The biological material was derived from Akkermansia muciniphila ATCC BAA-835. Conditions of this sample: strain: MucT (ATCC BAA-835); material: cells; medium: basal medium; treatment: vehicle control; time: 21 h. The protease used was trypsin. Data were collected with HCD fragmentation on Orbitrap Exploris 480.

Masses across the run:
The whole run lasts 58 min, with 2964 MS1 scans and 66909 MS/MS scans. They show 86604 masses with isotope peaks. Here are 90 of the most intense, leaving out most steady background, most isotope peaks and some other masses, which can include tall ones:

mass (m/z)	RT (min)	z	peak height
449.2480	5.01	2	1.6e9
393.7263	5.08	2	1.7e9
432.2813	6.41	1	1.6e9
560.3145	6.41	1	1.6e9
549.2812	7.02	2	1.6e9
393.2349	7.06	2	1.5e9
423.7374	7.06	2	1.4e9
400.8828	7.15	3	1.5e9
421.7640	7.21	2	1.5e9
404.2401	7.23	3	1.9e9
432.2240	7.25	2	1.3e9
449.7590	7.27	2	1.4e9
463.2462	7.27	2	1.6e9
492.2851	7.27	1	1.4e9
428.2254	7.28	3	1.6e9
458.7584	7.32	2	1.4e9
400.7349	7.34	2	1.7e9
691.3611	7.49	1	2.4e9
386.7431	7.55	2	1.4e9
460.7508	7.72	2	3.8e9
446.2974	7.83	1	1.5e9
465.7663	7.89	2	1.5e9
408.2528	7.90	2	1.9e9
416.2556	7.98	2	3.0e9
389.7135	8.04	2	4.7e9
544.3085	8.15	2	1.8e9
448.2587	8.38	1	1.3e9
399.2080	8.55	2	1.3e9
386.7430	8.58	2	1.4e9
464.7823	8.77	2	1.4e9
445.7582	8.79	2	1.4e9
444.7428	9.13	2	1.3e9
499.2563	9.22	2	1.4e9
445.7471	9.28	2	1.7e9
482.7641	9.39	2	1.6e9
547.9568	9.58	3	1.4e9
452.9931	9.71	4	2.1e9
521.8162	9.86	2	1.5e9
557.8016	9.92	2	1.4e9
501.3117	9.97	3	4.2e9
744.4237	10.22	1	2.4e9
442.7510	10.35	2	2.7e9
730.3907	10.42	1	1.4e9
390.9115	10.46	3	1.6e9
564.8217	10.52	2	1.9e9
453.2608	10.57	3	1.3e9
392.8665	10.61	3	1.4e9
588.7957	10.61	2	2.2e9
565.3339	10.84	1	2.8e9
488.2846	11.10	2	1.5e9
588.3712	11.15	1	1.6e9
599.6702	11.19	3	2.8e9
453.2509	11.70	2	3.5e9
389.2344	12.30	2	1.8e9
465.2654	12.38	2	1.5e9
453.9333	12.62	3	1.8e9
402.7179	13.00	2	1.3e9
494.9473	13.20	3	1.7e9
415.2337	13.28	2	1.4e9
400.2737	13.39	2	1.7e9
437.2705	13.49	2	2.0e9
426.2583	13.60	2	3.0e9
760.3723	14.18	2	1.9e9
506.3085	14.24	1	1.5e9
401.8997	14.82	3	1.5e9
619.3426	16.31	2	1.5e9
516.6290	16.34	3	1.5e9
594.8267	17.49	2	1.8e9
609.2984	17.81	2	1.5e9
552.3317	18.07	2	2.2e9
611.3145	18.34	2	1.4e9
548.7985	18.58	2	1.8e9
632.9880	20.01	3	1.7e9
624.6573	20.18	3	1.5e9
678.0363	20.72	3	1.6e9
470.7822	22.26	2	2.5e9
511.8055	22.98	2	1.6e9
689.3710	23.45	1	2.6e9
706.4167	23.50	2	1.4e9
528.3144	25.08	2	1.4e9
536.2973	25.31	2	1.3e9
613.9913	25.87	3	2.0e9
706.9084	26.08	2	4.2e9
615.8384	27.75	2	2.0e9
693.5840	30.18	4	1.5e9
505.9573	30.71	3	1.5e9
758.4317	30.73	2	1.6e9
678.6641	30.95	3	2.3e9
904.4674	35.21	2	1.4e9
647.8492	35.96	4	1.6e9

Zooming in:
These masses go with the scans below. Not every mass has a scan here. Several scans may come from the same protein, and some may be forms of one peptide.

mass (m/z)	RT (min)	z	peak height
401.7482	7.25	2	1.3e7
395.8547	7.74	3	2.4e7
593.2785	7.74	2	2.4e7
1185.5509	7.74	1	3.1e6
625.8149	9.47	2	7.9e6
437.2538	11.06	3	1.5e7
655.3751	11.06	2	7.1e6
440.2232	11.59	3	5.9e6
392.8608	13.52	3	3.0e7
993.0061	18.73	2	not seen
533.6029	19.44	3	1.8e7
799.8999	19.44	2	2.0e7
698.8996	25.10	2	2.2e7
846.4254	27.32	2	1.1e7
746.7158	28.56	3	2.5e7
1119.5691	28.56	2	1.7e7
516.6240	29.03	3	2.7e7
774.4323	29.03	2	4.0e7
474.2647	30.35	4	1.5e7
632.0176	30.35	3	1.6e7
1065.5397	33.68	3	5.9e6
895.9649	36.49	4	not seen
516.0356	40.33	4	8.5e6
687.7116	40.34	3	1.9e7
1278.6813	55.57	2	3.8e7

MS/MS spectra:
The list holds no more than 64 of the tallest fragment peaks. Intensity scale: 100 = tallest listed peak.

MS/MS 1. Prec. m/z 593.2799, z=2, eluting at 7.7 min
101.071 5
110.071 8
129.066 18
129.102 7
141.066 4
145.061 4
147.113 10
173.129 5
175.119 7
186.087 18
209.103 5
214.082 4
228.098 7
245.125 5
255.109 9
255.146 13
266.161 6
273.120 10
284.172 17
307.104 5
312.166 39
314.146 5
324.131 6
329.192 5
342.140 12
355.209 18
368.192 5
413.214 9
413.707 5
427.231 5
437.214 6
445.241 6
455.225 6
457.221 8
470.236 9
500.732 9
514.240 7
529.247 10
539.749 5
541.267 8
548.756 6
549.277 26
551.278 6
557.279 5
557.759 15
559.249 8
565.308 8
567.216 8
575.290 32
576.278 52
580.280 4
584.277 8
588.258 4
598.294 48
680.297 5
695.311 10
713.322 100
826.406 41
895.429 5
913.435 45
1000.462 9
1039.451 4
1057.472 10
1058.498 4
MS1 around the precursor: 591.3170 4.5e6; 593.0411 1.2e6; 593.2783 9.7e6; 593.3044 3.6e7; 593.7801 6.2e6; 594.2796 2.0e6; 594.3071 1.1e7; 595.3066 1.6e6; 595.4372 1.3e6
Potential peptides:
  AGGSSLDGADAHK | confident, 99%
Matched peaks: 147.113: y1; 284.172: y2; 355.209: y3; 470.236: y4; 541.267: y5; 598.294: y6; 713.322: y7; 826.406: y8; 413.707: y8^2; 913.435: y9; 457.221: y9^2; 1000.462: y10; 500.732: y10^2; 529.247: y11^2; 557.759: y12^2; 129.066: b2; 186.087: b3; 273.120: b4; 588.258: b7; 1039.451: b12; 129.102: y1-H2O; 266.161: y2-H2O; 580.280: y6-H2O; 695.311: y7-H2O; 895.429: y9-H2O; 548.756: y12-H2O^2; 255.109: b4-H2O; 342.140: b5-H2O; 455.225: b6-H2O; 101.071: a2; 245.125: a4; 584.277: precursor-H2O^2; 145.061: GS internal; 209.103: AH internal; 324.131: DAH internal; 110.071: imm H

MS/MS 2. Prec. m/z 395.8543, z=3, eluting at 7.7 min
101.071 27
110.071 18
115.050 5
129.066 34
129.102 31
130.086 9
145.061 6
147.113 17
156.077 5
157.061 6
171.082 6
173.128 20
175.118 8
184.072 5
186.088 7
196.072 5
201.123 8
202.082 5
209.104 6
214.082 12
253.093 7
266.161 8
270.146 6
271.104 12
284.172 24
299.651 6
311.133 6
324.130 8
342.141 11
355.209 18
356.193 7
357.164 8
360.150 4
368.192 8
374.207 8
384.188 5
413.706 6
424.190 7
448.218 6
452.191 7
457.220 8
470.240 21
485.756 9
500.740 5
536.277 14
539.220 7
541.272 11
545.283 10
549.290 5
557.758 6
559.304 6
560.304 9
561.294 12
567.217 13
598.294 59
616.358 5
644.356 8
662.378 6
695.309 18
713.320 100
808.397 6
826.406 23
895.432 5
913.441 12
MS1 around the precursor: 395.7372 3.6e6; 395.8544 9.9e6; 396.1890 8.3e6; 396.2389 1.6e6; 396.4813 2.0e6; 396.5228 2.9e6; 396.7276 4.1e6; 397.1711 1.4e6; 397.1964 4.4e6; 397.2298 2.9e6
Same neutral mass as scan 1, at another charge and at about the same time. Shared peaks include scan 1's y6, y7, y8, y8^2, y9, y9^2, y10^2 and y12^2.
Potential peptides:
  AGGSSLDGADAHK | confident, 99%
Matched peaks: 147.113: y1; 284.172: y2; 355.209: y3; 470.240: y4; 541.272: y5; 598.294: y6; 299.651: y6^2; 713.320: y7; 357.164: y7^2; 826.406: y8; 413.706: y8^2; 913.441: y9; 457.220: y9^2; 500.740: y10^2; 557.758: y12^2; 129.066: b2; 186.088: b3; 360.150: b5; 129.102: y1-H2O; 130.086: y1-NH3; 266.161: y2-H2O; 695.309: y7-H2O; 808.397: y8-H2O; 895.432: y9-H2O; 448.218: y9-H2O^2; 342.141: b5-H2O; 101.071: a2; 115.050: GG internal; 145.061: GS internal; 173.128: SL-CO internal; 184.072: GGS-H2O internal; 201.123: SL internal; 202.082: GGS internal; 209.104: AH internal; 324.130: DAH internal; 110.071: imm H

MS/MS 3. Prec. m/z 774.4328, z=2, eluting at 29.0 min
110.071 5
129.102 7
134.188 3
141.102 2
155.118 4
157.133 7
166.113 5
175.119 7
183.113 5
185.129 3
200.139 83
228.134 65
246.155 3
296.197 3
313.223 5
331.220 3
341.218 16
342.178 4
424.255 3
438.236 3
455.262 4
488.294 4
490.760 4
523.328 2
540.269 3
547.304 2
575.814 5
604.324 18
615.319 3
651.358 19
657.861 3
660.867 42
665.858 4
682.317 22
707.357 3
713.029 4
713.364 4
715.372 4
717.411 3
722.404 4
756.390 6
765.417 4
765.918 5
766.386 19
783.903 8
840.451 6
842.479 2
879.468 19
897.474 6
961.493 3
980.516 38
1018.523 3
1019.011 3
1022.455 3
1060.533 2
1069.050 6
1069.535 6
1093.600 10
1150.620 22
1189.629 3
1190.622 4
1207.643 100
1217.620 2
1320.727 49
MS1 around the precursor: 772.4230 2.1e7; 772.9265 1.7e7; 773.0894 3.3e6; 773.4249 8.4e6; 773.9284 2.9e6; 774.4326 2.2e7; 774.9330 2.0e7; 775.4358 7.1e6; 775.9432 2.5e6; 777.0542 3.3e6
Potential peptides:
  NIIGGLTLDYNKAR | confident, 99%
Matched peaks: 175.119: y1; 246.155: y2; 488.294: y4; 651.358: y5; 766.386: y6; 879.468: y7; 980.516: y8; 490.760: y8^2; 1093.600: y9; 547.304: y9^2; 1150.620: y10; 575.814: y10^2; 1207.643: y11; 604.324: y11^2; 1320.727: y12; 660.867: y12^2; 717.411: y13^2; 228.134: b2; 341.218: b3; 455.262: b5; 1189.629: y11-H2O; 1190.622: y11-NH3; 438.236: b5-NH3; 200.139: a2; 313.223: a3; 765.918: precursor-NH3^2

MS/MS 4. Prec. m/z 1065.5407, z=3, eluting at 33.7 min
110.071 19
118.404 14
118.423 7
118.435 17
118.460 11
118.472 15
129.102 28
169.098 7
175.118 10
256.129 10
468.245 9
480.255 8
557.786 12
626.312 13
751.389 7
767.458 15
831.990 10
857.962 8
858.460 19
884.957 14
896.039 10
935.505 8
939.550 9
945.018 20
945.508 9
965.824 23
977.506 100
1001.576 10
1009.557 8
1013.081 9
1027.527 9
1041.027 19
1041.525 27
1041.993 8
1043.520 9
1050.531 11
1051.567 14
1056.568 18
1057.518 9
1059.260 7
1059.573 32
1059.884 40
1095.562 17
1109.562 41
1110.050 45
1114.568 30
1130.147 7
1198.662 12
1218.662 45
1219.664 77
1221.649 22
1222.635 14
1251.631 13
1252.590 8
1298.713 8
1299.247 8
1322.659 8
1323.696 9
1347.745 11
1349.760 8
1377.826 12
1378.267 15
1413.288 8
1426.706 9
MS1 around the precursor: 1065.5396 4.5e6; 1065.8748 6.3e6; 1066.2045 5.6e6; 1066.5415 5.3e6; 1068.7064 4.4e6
Potential peptides:
  LADGREAVNLASNDYLGLAHHPSLAEAFSR | tentative, 60%
Matched peaks: 175.118: y1; 480.255: y4; 977.506: y9; 1114.568: y10; 557.786: y10^2; 1251.631: y11; 626.312: y11^2; 1322.659: y12; 884.957: y16^2; 965.824: y27^3; 1426.706: b14; 1041.027: b20^2; 1109.562: b21^2; 110.071: imm H; 1041.525: b20^2+i

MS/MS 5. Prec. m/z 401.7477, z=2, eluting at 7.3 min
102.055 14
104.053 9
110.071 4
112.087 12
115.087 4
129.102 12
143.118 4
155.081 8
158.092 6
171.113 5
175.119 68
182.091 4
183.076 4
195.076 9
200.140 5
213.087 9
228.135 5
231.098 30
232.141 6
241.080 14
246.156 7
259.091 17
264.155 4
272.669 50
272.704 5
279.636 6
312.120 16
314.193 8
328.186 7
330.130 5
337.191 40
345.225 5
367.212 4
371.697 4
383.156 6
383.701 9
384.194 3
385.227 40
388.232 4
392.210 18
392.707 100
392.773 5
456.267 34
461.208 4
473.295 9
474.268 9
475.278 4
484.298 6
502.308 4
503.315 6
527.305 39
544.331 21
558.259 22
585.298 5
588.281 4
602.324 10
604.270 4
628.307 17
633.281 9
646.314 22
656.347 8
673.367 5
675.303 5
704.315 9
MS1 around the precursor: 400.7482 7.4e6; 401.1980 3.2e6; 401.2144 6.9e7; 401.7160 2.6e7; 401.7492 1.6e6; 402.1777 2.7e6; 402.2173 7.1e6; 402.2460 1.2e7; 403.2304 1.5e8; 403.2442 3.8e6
Potential peptides: no reliable match

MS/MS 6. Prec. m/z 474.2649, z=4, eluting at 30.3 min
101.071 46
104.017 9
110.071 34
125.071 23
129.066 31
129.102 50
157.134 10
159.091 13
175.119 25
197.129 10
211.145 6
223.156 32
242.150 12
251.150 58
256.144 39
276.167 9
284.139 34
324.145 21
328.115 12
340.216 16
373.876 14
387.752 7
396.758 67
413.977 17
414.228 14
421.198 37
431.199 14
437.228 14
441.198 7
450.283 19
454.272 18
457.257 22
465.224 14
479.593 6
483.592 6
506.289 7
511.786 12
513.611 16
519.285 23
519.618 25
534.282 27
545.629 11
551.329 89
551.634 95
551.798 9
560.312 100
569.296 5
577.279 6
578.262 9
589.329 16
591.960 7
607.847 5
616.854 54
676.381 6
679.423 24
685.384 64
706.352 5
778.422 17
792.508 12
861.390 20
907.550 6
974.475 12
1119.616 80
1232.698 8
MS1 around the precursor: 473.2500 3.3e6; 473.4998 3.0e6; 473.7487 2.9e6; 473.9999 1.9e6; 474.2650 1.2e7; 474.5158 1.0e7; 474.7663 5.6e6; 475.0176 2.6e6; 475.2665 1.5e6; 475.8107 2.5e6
Potential peptides:
  GALPWHLPDDLKTFKR | confident, 99%
Matched peaks: 175.119: y1; 450.283: y3; 551.329: y4; 276.167: y4^2; 679.423: y5; 340.216: y5^2; 792.508: y6; 396.758: y6^2; 454.272: y7^2; 511.786: y8^2; 1119.616: y9; 560.312: y9^2; 373.876: y9^3; 1232.698: y10; 616.854: y10^2; 685.384: y11^2; 457.257: y11^3; 778.422: y12^2; 519.285: y12^3; 551.634: y13^3; 413.977: y13^4; 589.329: y14^3; 129.066: b2; 242.150: b3; 387.752: y6-H2O^2; 551.798: y9-NH3^2; 607.847: y10-H2O^2; 676.381: y11-H2O^2; 101.071: a2; 211.145: LP internal; 223.156: HL-CO internal; 251.150: HL internal; 256.144: PW-CO internal; 284.139: PW internal; 324.145: WH internal; 328.115: PDD internal; 421.198: PWH internal; 437.228: WHL internal; 441.198: LPDD internal; 534.282: LPWH internal; 569.296: PDDLK internal; 110.071: imm H; 159.091: imm W; 414.228: y13^4+i; 519.618: y12^3+i

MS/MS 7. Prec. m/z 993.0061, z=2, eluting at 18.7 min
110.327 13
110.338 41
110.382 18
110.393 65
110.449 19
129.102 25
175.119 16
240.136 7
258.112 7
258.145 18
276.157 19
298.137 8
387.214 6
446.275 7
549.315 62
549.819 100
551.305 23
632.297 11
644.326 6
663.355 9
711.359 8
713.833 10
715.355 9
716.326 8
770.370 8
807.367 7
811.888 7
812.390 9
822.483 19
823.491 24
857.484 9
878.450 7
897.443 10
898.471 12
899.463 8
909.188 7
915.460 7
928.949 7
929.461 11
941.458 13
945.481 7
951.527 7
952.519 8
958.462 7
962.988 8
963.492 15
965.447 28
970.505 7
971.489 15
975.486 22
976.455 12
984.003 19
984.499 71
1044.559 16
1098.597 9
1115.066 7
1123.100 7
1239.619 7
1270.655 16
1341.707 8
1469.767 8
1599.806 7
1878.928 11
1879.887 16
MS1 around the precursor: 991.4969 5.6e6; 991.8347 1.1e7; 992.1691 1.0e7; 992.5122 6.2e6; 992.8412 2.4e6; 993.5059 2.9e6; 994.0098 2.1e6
Potential peptides:
  MVREQAPENAHYITIGR | confident, 99%
Matched peaks: 175.119: y1; 446.275: y4; 1044.559: y9; 1270.655: y11; 1341.707: y12; 1469.767: y13; 387.214: b3; 644.326: b5; 715.355: b6; 941.458: b8; 632.297: b11^2; 713.833: b12^2; 770.370: b13^2; 811.888: b14-H2O^2; 812.390: b14-NH3^2; 897.443: b16-NH3^2; 984.003: precursor-H2O^2; 984.499: precursor-NH3^2

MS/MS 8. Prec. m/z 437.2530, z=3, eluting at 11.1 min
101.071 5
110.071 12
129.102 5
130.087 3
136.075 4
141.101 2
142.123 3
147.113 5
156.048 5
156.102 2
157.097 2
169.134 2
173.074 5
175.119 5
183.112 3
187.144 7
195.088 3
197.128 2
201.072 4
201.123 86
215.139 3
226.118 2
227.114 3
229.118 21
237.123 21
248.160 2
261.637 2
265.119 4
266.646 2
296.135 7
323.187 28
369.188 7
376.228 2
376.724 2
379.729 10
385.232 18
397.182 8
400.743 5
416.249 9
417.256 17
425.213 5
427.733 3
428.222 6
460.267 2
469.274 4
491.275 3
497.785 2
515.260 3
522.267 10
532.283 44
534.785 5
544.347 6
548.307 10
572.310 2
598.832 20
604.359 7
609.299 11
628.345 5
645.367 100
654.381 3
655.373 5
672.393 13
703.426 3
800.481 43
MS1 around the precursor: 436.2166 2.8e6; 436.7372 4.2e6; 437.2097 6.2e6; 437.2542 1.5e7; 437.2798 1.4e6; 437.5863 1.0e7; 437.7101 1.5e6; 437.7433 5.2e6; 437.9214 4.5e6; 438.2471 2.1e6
Potential peptides:
  ITTGHPVLMGRK | confident, 99%
Matched peaks: 147.113: y1; 491.275: y4; 604.359: y5; 703.426: y6; 800.481: y7; 400.743: y7^2; 469.274: y8^2; 497.785: y9^2; 548.307: y10^2; 598.832: y11^2; 215.139: b2; 129.102: y1-H2O; 130.087: y1-NH3; 197.128: b2-H2O; 187.144: a2; 655.373: precursor^2; 110.071: imm H

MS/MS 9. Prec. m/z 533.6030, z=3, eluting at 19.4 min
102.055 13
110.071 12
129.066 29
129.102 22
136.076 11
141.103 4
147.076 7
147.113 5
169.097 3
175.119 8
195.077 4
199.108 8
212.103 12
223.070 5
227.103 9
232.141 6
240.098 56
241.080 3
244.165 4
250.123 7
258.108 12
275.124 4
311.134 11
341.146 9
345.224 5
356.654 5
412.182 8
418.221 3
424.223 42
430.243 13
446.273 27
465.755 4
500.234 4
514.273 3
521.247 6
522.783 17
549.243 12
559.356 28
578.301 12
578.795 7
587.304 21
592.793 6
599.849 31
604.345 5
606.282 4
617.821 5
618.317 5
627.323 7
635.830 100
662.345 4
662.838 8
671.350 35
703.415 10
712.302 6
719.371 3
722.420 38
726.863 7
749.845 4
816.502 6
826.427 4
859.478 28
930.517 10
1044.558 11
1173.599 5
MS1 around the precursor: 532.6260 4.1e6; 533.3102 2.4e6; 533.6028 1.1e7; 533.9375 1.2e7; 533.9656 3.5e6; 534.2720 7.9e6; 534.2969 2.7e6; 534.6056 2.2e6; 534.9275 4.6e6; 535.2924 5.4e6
Compared with scan 7, this peptide measures about 386.21 Da lighter. Recurring here: scan 7's y1, y4 and y9. Moved by the same mass: scan 7's b5 to 258.108 (b2 here).
Potential peptides:
  EQAPENAHYITIGR | confident, 99%
Matched peaks: 175.119: y1; 232.141: y2; 345.224: y3; 446.273: y4; 559.356: y5; 722.420: y6; 859.478: y7; 430.243: y7^2; 930.517: y8; 1044.558: y9; 522.783: y9^2; 1173.599: y10; 587.304: y10^2; 635.830: y11^2; 424.223: y11^3; 671.350: y12^2; 258.108: b2; 514.273: y9-NH3^2; 578.301: y10-H2O^2; 578.795: y10-NH3^2; 627.323: y11-NH3^2; 662.345: y12-H2O^2; 662.838: y12-NH3^2; 726.863: y13-NH3^2; 240.098: b2-H2O; 241.080: b2-NH3; 311.134: b3-H2O; 102.055: a1; 141.103: AP-CO internal; 169.097: AP internal; 199.108: PE-CO internal; 227.103: PE internal; 341.146: PEN internal; 412.182: APEN internal; 549.243: PENAH internal; 712.302: PENAHY internal; 110.071: imm H; 136.076: imm Y

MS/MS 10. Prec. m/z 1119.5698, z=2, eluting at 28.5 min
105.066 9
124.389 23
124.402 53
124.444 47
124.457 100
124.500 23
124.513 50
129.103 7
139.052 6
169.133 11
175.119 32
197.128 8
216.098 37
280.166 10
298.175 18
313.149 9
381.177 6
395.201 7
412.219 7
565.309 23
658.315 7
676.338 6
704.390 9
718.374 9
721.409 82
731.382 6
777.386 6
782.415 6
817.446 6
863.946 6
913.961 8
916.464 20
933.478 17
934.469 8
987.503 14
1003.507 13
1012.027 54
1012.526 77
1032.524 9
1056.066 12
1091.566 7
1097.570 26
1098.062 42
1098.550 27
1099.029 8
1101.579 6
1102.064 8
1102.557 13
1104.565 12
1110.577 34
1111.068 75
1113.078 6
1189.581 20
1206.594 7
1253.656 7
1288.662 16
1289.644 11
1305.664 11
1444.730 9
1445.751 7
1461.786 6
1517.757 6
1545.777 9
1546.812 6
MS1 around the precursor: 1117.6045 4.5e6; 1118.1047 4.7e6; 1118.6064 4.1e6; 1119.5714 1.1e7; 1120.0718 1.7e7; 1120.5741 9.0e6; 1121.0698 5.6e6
Potential peptides:
  SQPVTYTGVVAMAPDRGIGYR | confident, 99%
Matched peaks: 175.119: y1; 395.201: y3; 565.309: y5; 721.409: y6; 1206.594: y11; 1461.786: y14; 731.382: y14^2; 913.961: y17^2; 1012.027: y19^2; 216.098: b2; 313.149: b3; 412.219: b4; 676.338: b6; 777.386: b7; 933.478: b9; 1032.524: b10; 1305.664: b13; 1517.757: b15; 704.390: y6-NH3; 916.464: y8-NH3; 987.503: y9-NH3; 1189.581: y11-NH3; 1288.662: y12-NH3; 1444.730: y14-NH3; 1545.777: y15-NH3; 1003.507: y19-NH3^2; 658.315: b6-H2O; 1110.577: precursor-H2O^2; 1111.068: precursor-NH3^2; 169.133: PV-CO internal; 197.128: PV internal; 280.166: PVT-H2O internal; 298.175: PVT internal; 1012.526: y19^2+i

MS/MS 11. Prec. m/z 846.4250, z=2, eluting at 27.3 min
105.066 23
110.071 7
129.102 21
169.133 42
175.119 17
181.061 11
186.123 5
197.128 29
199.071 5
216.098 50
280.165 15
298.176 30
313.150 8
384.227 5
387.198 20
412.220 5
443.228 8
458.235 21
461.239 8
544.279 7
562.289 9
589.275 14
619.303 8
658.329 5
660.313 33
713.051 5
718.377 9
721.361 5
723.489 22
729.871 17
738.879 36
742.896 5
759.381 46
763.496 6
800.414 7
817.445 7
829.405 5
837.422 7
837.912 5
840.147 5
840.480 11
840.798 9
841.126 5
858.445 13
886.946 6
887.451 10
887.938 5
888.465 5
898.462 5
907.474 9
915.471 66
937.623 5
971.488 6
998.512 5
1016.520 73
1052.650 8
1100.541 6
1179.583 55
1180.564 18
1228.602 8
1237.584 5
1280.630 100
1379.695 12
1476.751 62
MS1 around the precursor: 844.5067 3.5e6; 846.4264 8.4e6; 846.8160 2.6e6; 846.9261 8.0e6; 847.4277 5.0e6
Compared with scan 10, this peptide measures about 546.29 Da lighter. Shared peaks include scan 10's b2, b3, b4 and y1. Moved by the same mass, divided by the ion's charge: scan 10's y11 to 660.313 (y6 here), y19^2 to 738.879 (y14^2 here).
Potential peptides:
  SQPVTYTGVVAMAPDR | confident, 99%
Matched peaks: 175.119: y1; 387.198: y3; 458.235: y4; 589.275: y5; 660.313: y6; 759.381: y7; 858.445: y8; 915.471: y9; 1016.520: y10; 1179.583: y11; 1280.630: y12; 1379.695: y13; 1476.751: y14; 738.879: y14^2; 216.098: b2; 313.150: b3; 412.220: b4; 998.512: y10-H2O; 729.871: y14-H2O^2; 199.071: b2-NH3; 384.227: a4; 837.422: precursor-H2O^2; 837.912: precursor-NH3^2; 169.133: PV-CO internal; 197.128: PV internal; 280.165: PVT-H2O internal; 298.176: PVT internal; 461.239: PVTY internal; 562.289: PVTYT internal

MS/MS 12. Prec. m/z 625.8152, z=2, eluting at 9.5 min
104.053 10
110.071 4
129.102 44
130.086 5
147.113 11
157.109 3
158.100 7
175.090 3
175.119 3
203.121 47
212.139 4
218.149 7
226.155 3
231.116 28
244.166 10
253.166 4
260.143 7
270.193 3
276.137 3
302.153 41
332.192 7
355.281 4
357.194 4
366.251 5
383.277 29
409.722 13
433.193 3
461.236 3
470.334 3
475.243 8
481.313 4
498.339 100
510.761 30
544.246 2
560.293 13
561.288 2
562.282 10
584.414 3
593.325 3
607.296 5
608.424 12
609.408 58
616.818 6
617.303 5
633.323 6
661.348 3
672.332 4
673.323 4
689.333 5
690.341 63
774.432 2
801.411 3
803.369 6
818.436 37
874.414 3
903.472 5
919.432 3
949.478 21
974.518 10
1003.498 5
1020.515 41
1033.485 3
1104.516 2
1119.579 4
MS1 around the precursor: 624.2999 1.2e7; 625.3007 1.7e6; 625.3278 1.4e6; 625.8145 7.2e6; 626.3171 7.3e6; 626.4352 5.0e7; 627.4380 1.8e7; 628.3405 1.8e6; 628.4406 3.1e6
Potential peptides:
  MVAMKGATENAK | confident, 99%
Matched peaks: 147.113: y1; 218.149: y2; 332.192: y3; 461.236: y4; 562.282: y5; 633.323: y6; 690.341: y7; 818.436: y8; 409.722: y8^2; 949.478: y9; 475.243: y9^2; 1020.515: y10; 510.761: y10^2; 1119.579: y11; 560.293: y11^2; 231.116: b2; 302.153: b3; 433.193: b4; 561.288: b5; 919.432: b9; 1033.485: b10; 1104.516: b11; 129.102: y1-H2O; 130.086: y1-NH3; 801.411: y8-NH3; 544.246: b11-NH3^2; 203.121: a2; 617.303: precursor-NH3^2; 260.143: MK internal; 104.053: imm M

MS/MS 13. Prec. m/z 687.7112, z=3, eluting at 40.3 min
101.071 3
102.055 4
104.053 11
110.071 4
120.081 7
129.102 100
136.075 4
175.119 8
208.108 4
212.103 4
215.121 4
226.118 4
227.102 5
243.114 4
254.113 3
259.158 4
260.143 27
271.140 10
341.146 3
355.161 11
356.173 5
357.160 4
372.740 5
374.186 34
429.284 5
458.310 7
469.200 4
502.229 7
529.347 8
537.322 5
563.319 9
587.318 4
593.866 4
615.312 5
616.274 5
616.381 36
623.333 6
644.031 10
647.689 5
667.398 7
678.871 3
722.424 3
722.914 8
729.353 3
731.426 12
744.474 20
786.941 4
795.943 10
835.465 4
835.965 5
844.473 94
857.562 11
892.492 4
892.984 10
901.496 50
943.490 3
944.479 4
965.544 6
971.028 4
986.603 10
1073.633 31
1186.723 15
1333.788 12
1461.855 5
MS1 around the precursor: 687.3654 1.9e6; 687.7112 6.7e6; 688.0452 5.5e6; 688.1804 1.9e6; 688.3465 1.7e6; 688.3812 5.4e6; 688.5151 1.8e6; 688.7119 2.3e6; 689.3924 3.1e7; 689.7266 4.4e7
Potential peptides:
  MKNPEQFLSELKSAGLLR | confident, 99%
Matched peaks: 175.119: y1; 458.310: y4; 529.347: y5; 616.381: y6; 744.474: y7; 372.740: y7^2; 857.562: y8; 429.284: y8^2; 986.603: y9; 1073.633: y10; 537.322: y10^2; 1186.723: y11; 593.866: y11^2; 1333.788: y12; 667.398: y12^2; 1461.855: y13; 731.426: y13^2; 795.943: y14^2; 844.473: y15^2; 563.319: y15^3; 901.496: y16^2; 965.544: y17^2; 644.031: y17^3; 260.143: b2; 374.186: b3; 722.424: y13-H2O^2; 722.914: y13-NH3^2; 786.941: y14-H2O^2; 835.465: y15-H2O^2; 835.965: y15-NH3^2; 892.492: y16-H2O^2; 892.984: y16-NH3^2; 243.114: b2-NH3; 356.173: b3-H2O; 357.160: b3-NH3; 212.103: NP internal; 227.102: PE internal; 341.146: NPE internal; 355.161: PEQ internal; 502.229: PEQF internal; 615.312: PEQFL internal; 101.071: imm Q; 102.055: imm E; 104.053: imm M; 120.081: imm F

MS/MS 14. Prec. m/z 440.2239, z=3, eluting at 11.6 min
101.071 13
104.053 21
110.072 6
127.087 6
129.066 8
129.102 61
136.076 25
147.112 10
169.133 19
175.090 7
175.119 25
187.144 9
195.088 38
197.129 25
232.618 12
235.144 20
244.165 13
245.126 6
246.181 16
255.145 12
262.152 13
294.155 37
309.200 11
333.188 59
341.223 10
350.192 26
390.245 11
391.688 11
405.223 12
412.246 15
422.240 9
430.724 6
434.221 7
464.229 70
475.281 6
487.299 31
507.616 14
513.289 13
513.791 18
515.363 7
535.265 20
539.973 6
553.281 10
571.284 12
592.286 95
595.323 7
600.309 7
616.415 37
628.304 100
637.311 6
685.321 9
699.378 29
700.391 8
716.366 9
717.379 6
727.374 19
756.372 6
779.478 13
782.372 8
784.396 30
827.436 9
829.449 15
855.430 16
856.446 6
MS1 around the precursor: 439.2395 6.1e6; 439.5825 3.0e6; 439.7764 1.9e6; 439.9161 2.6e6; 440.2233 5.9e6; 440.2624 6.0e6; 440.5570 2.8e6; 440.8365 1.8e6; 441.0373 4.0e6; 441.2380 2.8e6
Potential peptides:
  AVRDEGVGAMASR | confident, 99%
Matched peaks: 175.119: y1; 262.152: y2; 333.188: y3; 464.229: y4; 232.618: y4^2; 535.265: y5; 592.286: y6; 571.284: b5; 628.304: b6; 727.374: b7; 784.396: b8; 855.430: b9; 245.126: y2-NH3; 309.200: b3-H2O; 600.309: a6; 699.378: a7; 827.436: a9; 434.221: precursor-H2O^3; 101.071: GA-CO internal; 129.066: GA internal; 104.053: imm M
Likely co-fragmented peptide: KYPVLNDPSKR [z=3] - 390.245: y3; 487.299: y4; 716.366: y6; 829.449: y7

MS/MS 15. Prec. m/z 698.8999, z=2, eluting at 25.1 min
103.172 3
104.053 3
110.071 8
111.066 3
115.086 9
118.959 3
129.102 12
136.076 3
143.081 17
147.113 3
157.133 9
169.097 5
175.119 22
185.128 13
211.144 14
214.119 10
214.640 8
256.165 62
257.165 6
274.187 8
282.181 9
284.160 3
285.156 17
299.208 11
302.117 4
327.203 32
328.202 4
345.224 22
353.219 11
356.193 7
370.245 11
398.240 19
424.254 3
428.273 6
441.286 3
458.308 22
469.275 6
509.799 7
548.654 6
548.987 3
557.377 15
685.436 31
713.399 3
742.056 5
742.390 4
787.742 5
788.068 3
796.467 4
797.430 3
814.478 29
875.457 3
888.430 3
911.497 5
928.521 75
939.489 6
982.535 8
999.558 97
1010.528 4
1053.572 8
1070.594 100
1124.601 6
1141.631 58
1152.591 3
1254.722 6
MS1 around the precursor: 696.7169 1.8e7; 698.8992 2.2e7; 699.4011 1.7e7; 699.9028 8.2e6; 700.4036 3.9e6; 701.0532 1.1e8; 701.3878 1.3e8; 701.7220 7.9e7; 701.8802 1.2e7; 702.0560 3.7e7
Potential peptides:
  AALAAANEQVLAVR | confident, 99%
Matched peaks: 175.119: y1; 274.187: y2; 345.224: y3; 458.308: y4; 557.377: y5; 685.436: y6; 814.478: y7; 928.521: y8; 999.558: y9; 1070.594: y10; 1141.631: y11; 1254.722: y12; 143.081: b2; 256.165: b3; 327.203: b4; 398.240: b5; 469.275: b6; 939.489: b10; 328.202: y3-NH3; 441.286: y4-NH3; 796.467: y7-H2O; 911.497: y8-NH3; 982.535: y9-NH3; 1053.572: y10-NH3; 1124.601: y11-NH3; 115.086: a2; 299.208: a4; 370.245: a5; 157.133: AL-CO internal; 185.128: AL internal; 214.119: AAA internal

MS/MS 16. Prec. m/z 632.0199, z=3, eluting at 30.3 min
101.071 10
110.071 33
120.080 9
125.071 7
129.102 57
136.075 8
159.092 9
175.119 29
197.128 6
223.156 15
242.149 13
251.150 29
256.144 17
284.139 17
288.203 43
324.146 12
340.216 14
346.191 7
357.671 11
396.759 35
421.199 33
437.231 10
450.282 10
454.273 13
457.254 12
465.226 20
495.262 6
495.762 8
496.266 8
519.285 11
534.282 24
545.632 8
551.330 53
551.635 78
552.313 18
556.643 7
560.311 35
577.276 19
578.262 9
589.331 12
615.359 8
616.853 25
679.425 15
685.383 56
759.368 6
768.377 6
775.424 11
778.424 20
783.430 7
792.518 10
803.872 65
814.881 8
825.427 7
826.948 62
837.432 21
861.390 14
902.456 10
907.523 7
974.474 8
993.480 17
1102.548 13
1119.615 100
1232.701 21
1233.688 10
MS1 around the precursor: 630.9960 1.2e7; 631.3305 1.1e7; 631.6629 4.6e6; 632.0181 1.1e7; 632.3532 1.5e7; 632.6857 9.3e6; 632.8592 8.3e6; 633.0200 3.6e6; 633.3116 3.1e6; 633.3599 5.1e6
The same neutral mass as scan 6, in a different charge state and at about the same time. The peaks in common include scan 6's y9, y9^2, y10, y10^2, y11^2, y12^2, y13^3 and y14^3.
Potential peptides:
  GALPWHLPDDLKTFKR | confident, 99%
Matched peaks: 175.119: y1; 450.282: y3; 551.330: y4; 679.425: y5; 340.216: y5^2; 396.759: y6^2; 454.273: y7^2; 1119.615: y9; 560.311: y9^2; 1232.701: y10; 616.853: y10^2; 685.383: y11^2; 778.424: y12^2; 826.948: y13^2; 551.635: y13^3; 589.331: y14^3; 242.149: b3; 775.424: b7; 101.071: a2; 223.156: HL-CO internal; 251.150: HL internal; 256.144: PW-CO internal; 284.139: PW internal; 324.146: WH internal; 421.199: PWH internal; 437.231: WHL internal; 534.282: LPWH internal; 110.071: imm H; 120.080: imm F; 159.092: imm W

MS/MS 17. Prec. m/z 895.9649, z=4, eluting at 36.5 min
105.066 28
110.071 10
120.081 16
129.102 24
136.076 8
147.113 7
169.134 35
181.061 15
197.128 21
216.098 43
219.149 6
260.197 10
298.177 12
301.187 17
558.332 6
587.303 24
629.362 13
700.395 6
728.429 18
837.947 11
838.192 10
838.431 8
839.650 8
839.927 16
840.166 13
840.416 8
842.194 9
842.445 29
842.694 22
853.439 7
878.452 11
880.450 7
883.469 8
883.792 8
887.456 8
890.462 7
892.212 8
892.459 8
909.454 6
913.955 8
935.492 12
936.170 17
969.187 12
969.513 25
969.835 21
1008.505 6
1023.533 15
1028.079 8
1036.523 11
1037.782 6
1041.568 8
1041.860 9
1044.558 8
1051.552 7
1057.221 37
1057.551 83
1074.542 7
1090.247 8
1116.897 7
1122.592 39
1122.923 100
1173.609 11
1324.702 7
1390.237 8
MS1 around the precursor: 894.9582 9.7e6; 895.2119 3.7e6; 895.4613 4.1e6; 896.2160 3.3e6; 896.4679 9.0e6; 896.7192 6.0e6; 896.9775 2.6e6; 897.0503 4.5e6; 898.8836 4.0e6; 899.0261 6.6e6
Potential peptides:
  SQPVTYTGVVAMAPDRGIGYRGALPWHLPDDLK | fairly confident, 90%
Matched peaks: 147.113: y1; 260.197: y2; 587.303: y5; 700.395: y6; 1023.533: y8; 1324.702: y24^2; 883.469: y24^3; 935.492: y26^3; 969.187: y27^3; 1057.221: y29^3; 1090.247: y30^3; 1122.592: y31^3; 842.194: y31^4; 216.098: b2; 853.439: b25^3; 129.102: y1-H2O; 913.955: b18-NH3^2; 298.177: PVT internal; 110.071: imm H; 136.076: imm Y; 842.445: y31^4+i; 842.694: y31^4+2i; 969.513: y27^3+i; 1057.551: y29^3+i; 1122.923: y31^3+i

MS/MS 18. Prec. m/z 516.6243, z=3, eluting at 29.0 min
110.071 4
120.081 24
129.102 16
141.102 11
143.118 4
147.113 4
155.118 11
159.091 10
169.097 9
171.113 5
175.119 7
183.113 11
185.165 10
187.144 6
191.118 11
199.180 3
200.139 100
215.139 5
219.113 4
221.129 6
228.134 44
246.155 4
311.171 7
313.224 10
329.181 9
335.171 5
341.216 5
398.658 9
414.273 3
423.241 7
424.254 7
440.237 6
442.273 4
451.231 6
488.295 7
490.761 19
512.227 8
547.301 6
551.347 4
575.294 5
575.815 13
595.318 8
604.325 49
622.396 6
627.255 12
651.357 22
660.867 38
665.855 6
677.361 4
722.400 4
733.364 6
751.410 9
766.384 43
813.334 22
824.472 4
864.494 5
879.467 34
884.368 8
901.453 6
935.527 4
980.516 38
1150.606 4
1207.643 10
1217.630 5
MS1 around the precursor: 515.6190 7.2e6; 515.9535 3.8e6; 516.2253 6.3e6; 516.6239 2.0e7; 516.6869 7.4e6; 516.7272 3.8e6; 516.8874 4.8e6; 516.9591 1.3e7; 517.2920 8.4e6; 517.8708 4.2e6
The same neutral mass as scan 3, in a different charge state and at about the same time. The peaks in common include that scan's y7, y8, y8^2, y9^2, y10^2, y11, y11^2 and y12^2.
Potential peptides:
  NIIGGLTLDYNKAR | confident, 99%
Matched peaks: 175.119: y1; 246.155: y2; 488.295: y4; 651.357: y5; 766.384: y6; 879.467: y7; 440.237: y7^2; 980.516: y8; 490.761: y8^2; 547.301: y9^2; 575.815: y10^2; 1207.643: y11; 604.325: y11^2; 660.867: y12^2; 228.134: b2; 341.216: b3; 595.318: y11-H2O^2; 200.139: a2; 313.224: a3; 143.118: IG-CO internal; 171.113: IG internal; 187.144: LT-CO internal; 215.139: LT internal; 329.181: GGLT internal

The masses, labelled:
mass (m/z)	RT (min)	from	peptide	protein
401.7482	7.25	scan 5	not assigned	-
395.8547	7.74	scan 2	AGGSSLDGADAHK	atpG
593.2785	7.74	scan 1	AGGSSLDGADAHK	atpG
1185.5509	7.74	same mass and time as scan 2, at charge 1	AGGSSLDGADAHK	atpG
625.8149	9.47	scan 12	MVAMKGATENAK	atpG
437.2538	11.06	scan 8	ITTGHPVLMGRK	Dihydrofolate reductase (B2UP70)
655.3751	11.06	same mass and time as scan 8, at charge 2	ITTGHPVLMGRK	Dihydrofolate reductase (B2UP70)
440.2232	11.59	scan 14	AVRDEGVGAMASR	8-amino-7-oxononanoate synthase (B2UKU4)
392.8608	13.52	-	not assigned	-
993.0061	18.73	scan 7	MVREQAPENAHYITIGR	atpG
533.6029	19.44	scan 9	EQAPENAHYITIGR	atpG
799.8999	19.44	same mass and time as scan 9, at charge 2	EQAPENAHYITIGR	atpG
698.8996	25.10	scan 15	AALAAANEQVLAVR	Protein serine/threonine phosphatase (B2UPH6)
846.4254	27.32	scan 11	SQPVTYTGVVAMAPDR	Dihydrofolate reductase (B2UP70)
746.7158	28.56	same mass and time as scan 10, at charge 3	SQPVTYTGVVAMAPDRGIGYR	Dihydrofolate reductase (B2UP70)
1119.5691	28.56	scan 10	SQPVTYTGVVAMAPDRGIGYR	Dihydrofolate reductase (B2UP70)
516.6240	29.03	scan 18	NIIGGLTLDYNKAR	atpG
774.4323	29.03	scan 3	NIIGGLTLDYNKAR	atpG
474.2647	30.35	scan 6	GALPWHLPDDLKTFKR	Dihydrofolate reductase (B2UP70)
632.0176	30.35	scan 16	GALPWHLPDDLKTFKR	Dihydrofolate reductase (B2UP70)
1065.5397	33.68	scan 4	LADGREAVNLASNDYLGLAHHPSLAEAFSR (uncertain)	8-amino-7-oxononanoate synthase (B2UKU4), if the peptide is right
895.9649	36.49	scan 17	SQPVTYTGVVAMAPDRGIGYRGALPWHLPDDLK	Dihydrofolate reductase (B2UP70)
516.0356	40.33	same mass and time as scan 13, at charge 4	MKNPEQFLSELKSAGLLR	8-amino-7-oxononanoate synthase (B2UKU4)
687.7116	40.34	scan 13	MKNPEQFLSELKSAGLLR	8-amino-7-oxononanoate synthase (B2UKU4)
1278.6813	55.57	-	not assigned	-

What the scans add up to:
- Scans 1, 2, 3, 7, 9, 12 and 18: 5 peptides of ATP synthase gamma chain (atpG, B2UNX5). These scans cover residues 97-113, 194-206 and 246-271 of its 290 residues.
- Scans 6, 8, 10, 11, 16 and 17: 5 peptides of Dihydrofolate reductase (Amuc_2031, B2UP70). These scans cover residues 2-50 of its 159 residues.
- Scans 13 and 14: 2 peptides of 8-amino-7-oxononanoate synthase (Amuc_1393, B2UKU4). These scans cover residues 1-18 and 63-75 of its 387 residues. Scan 4 may belong here too.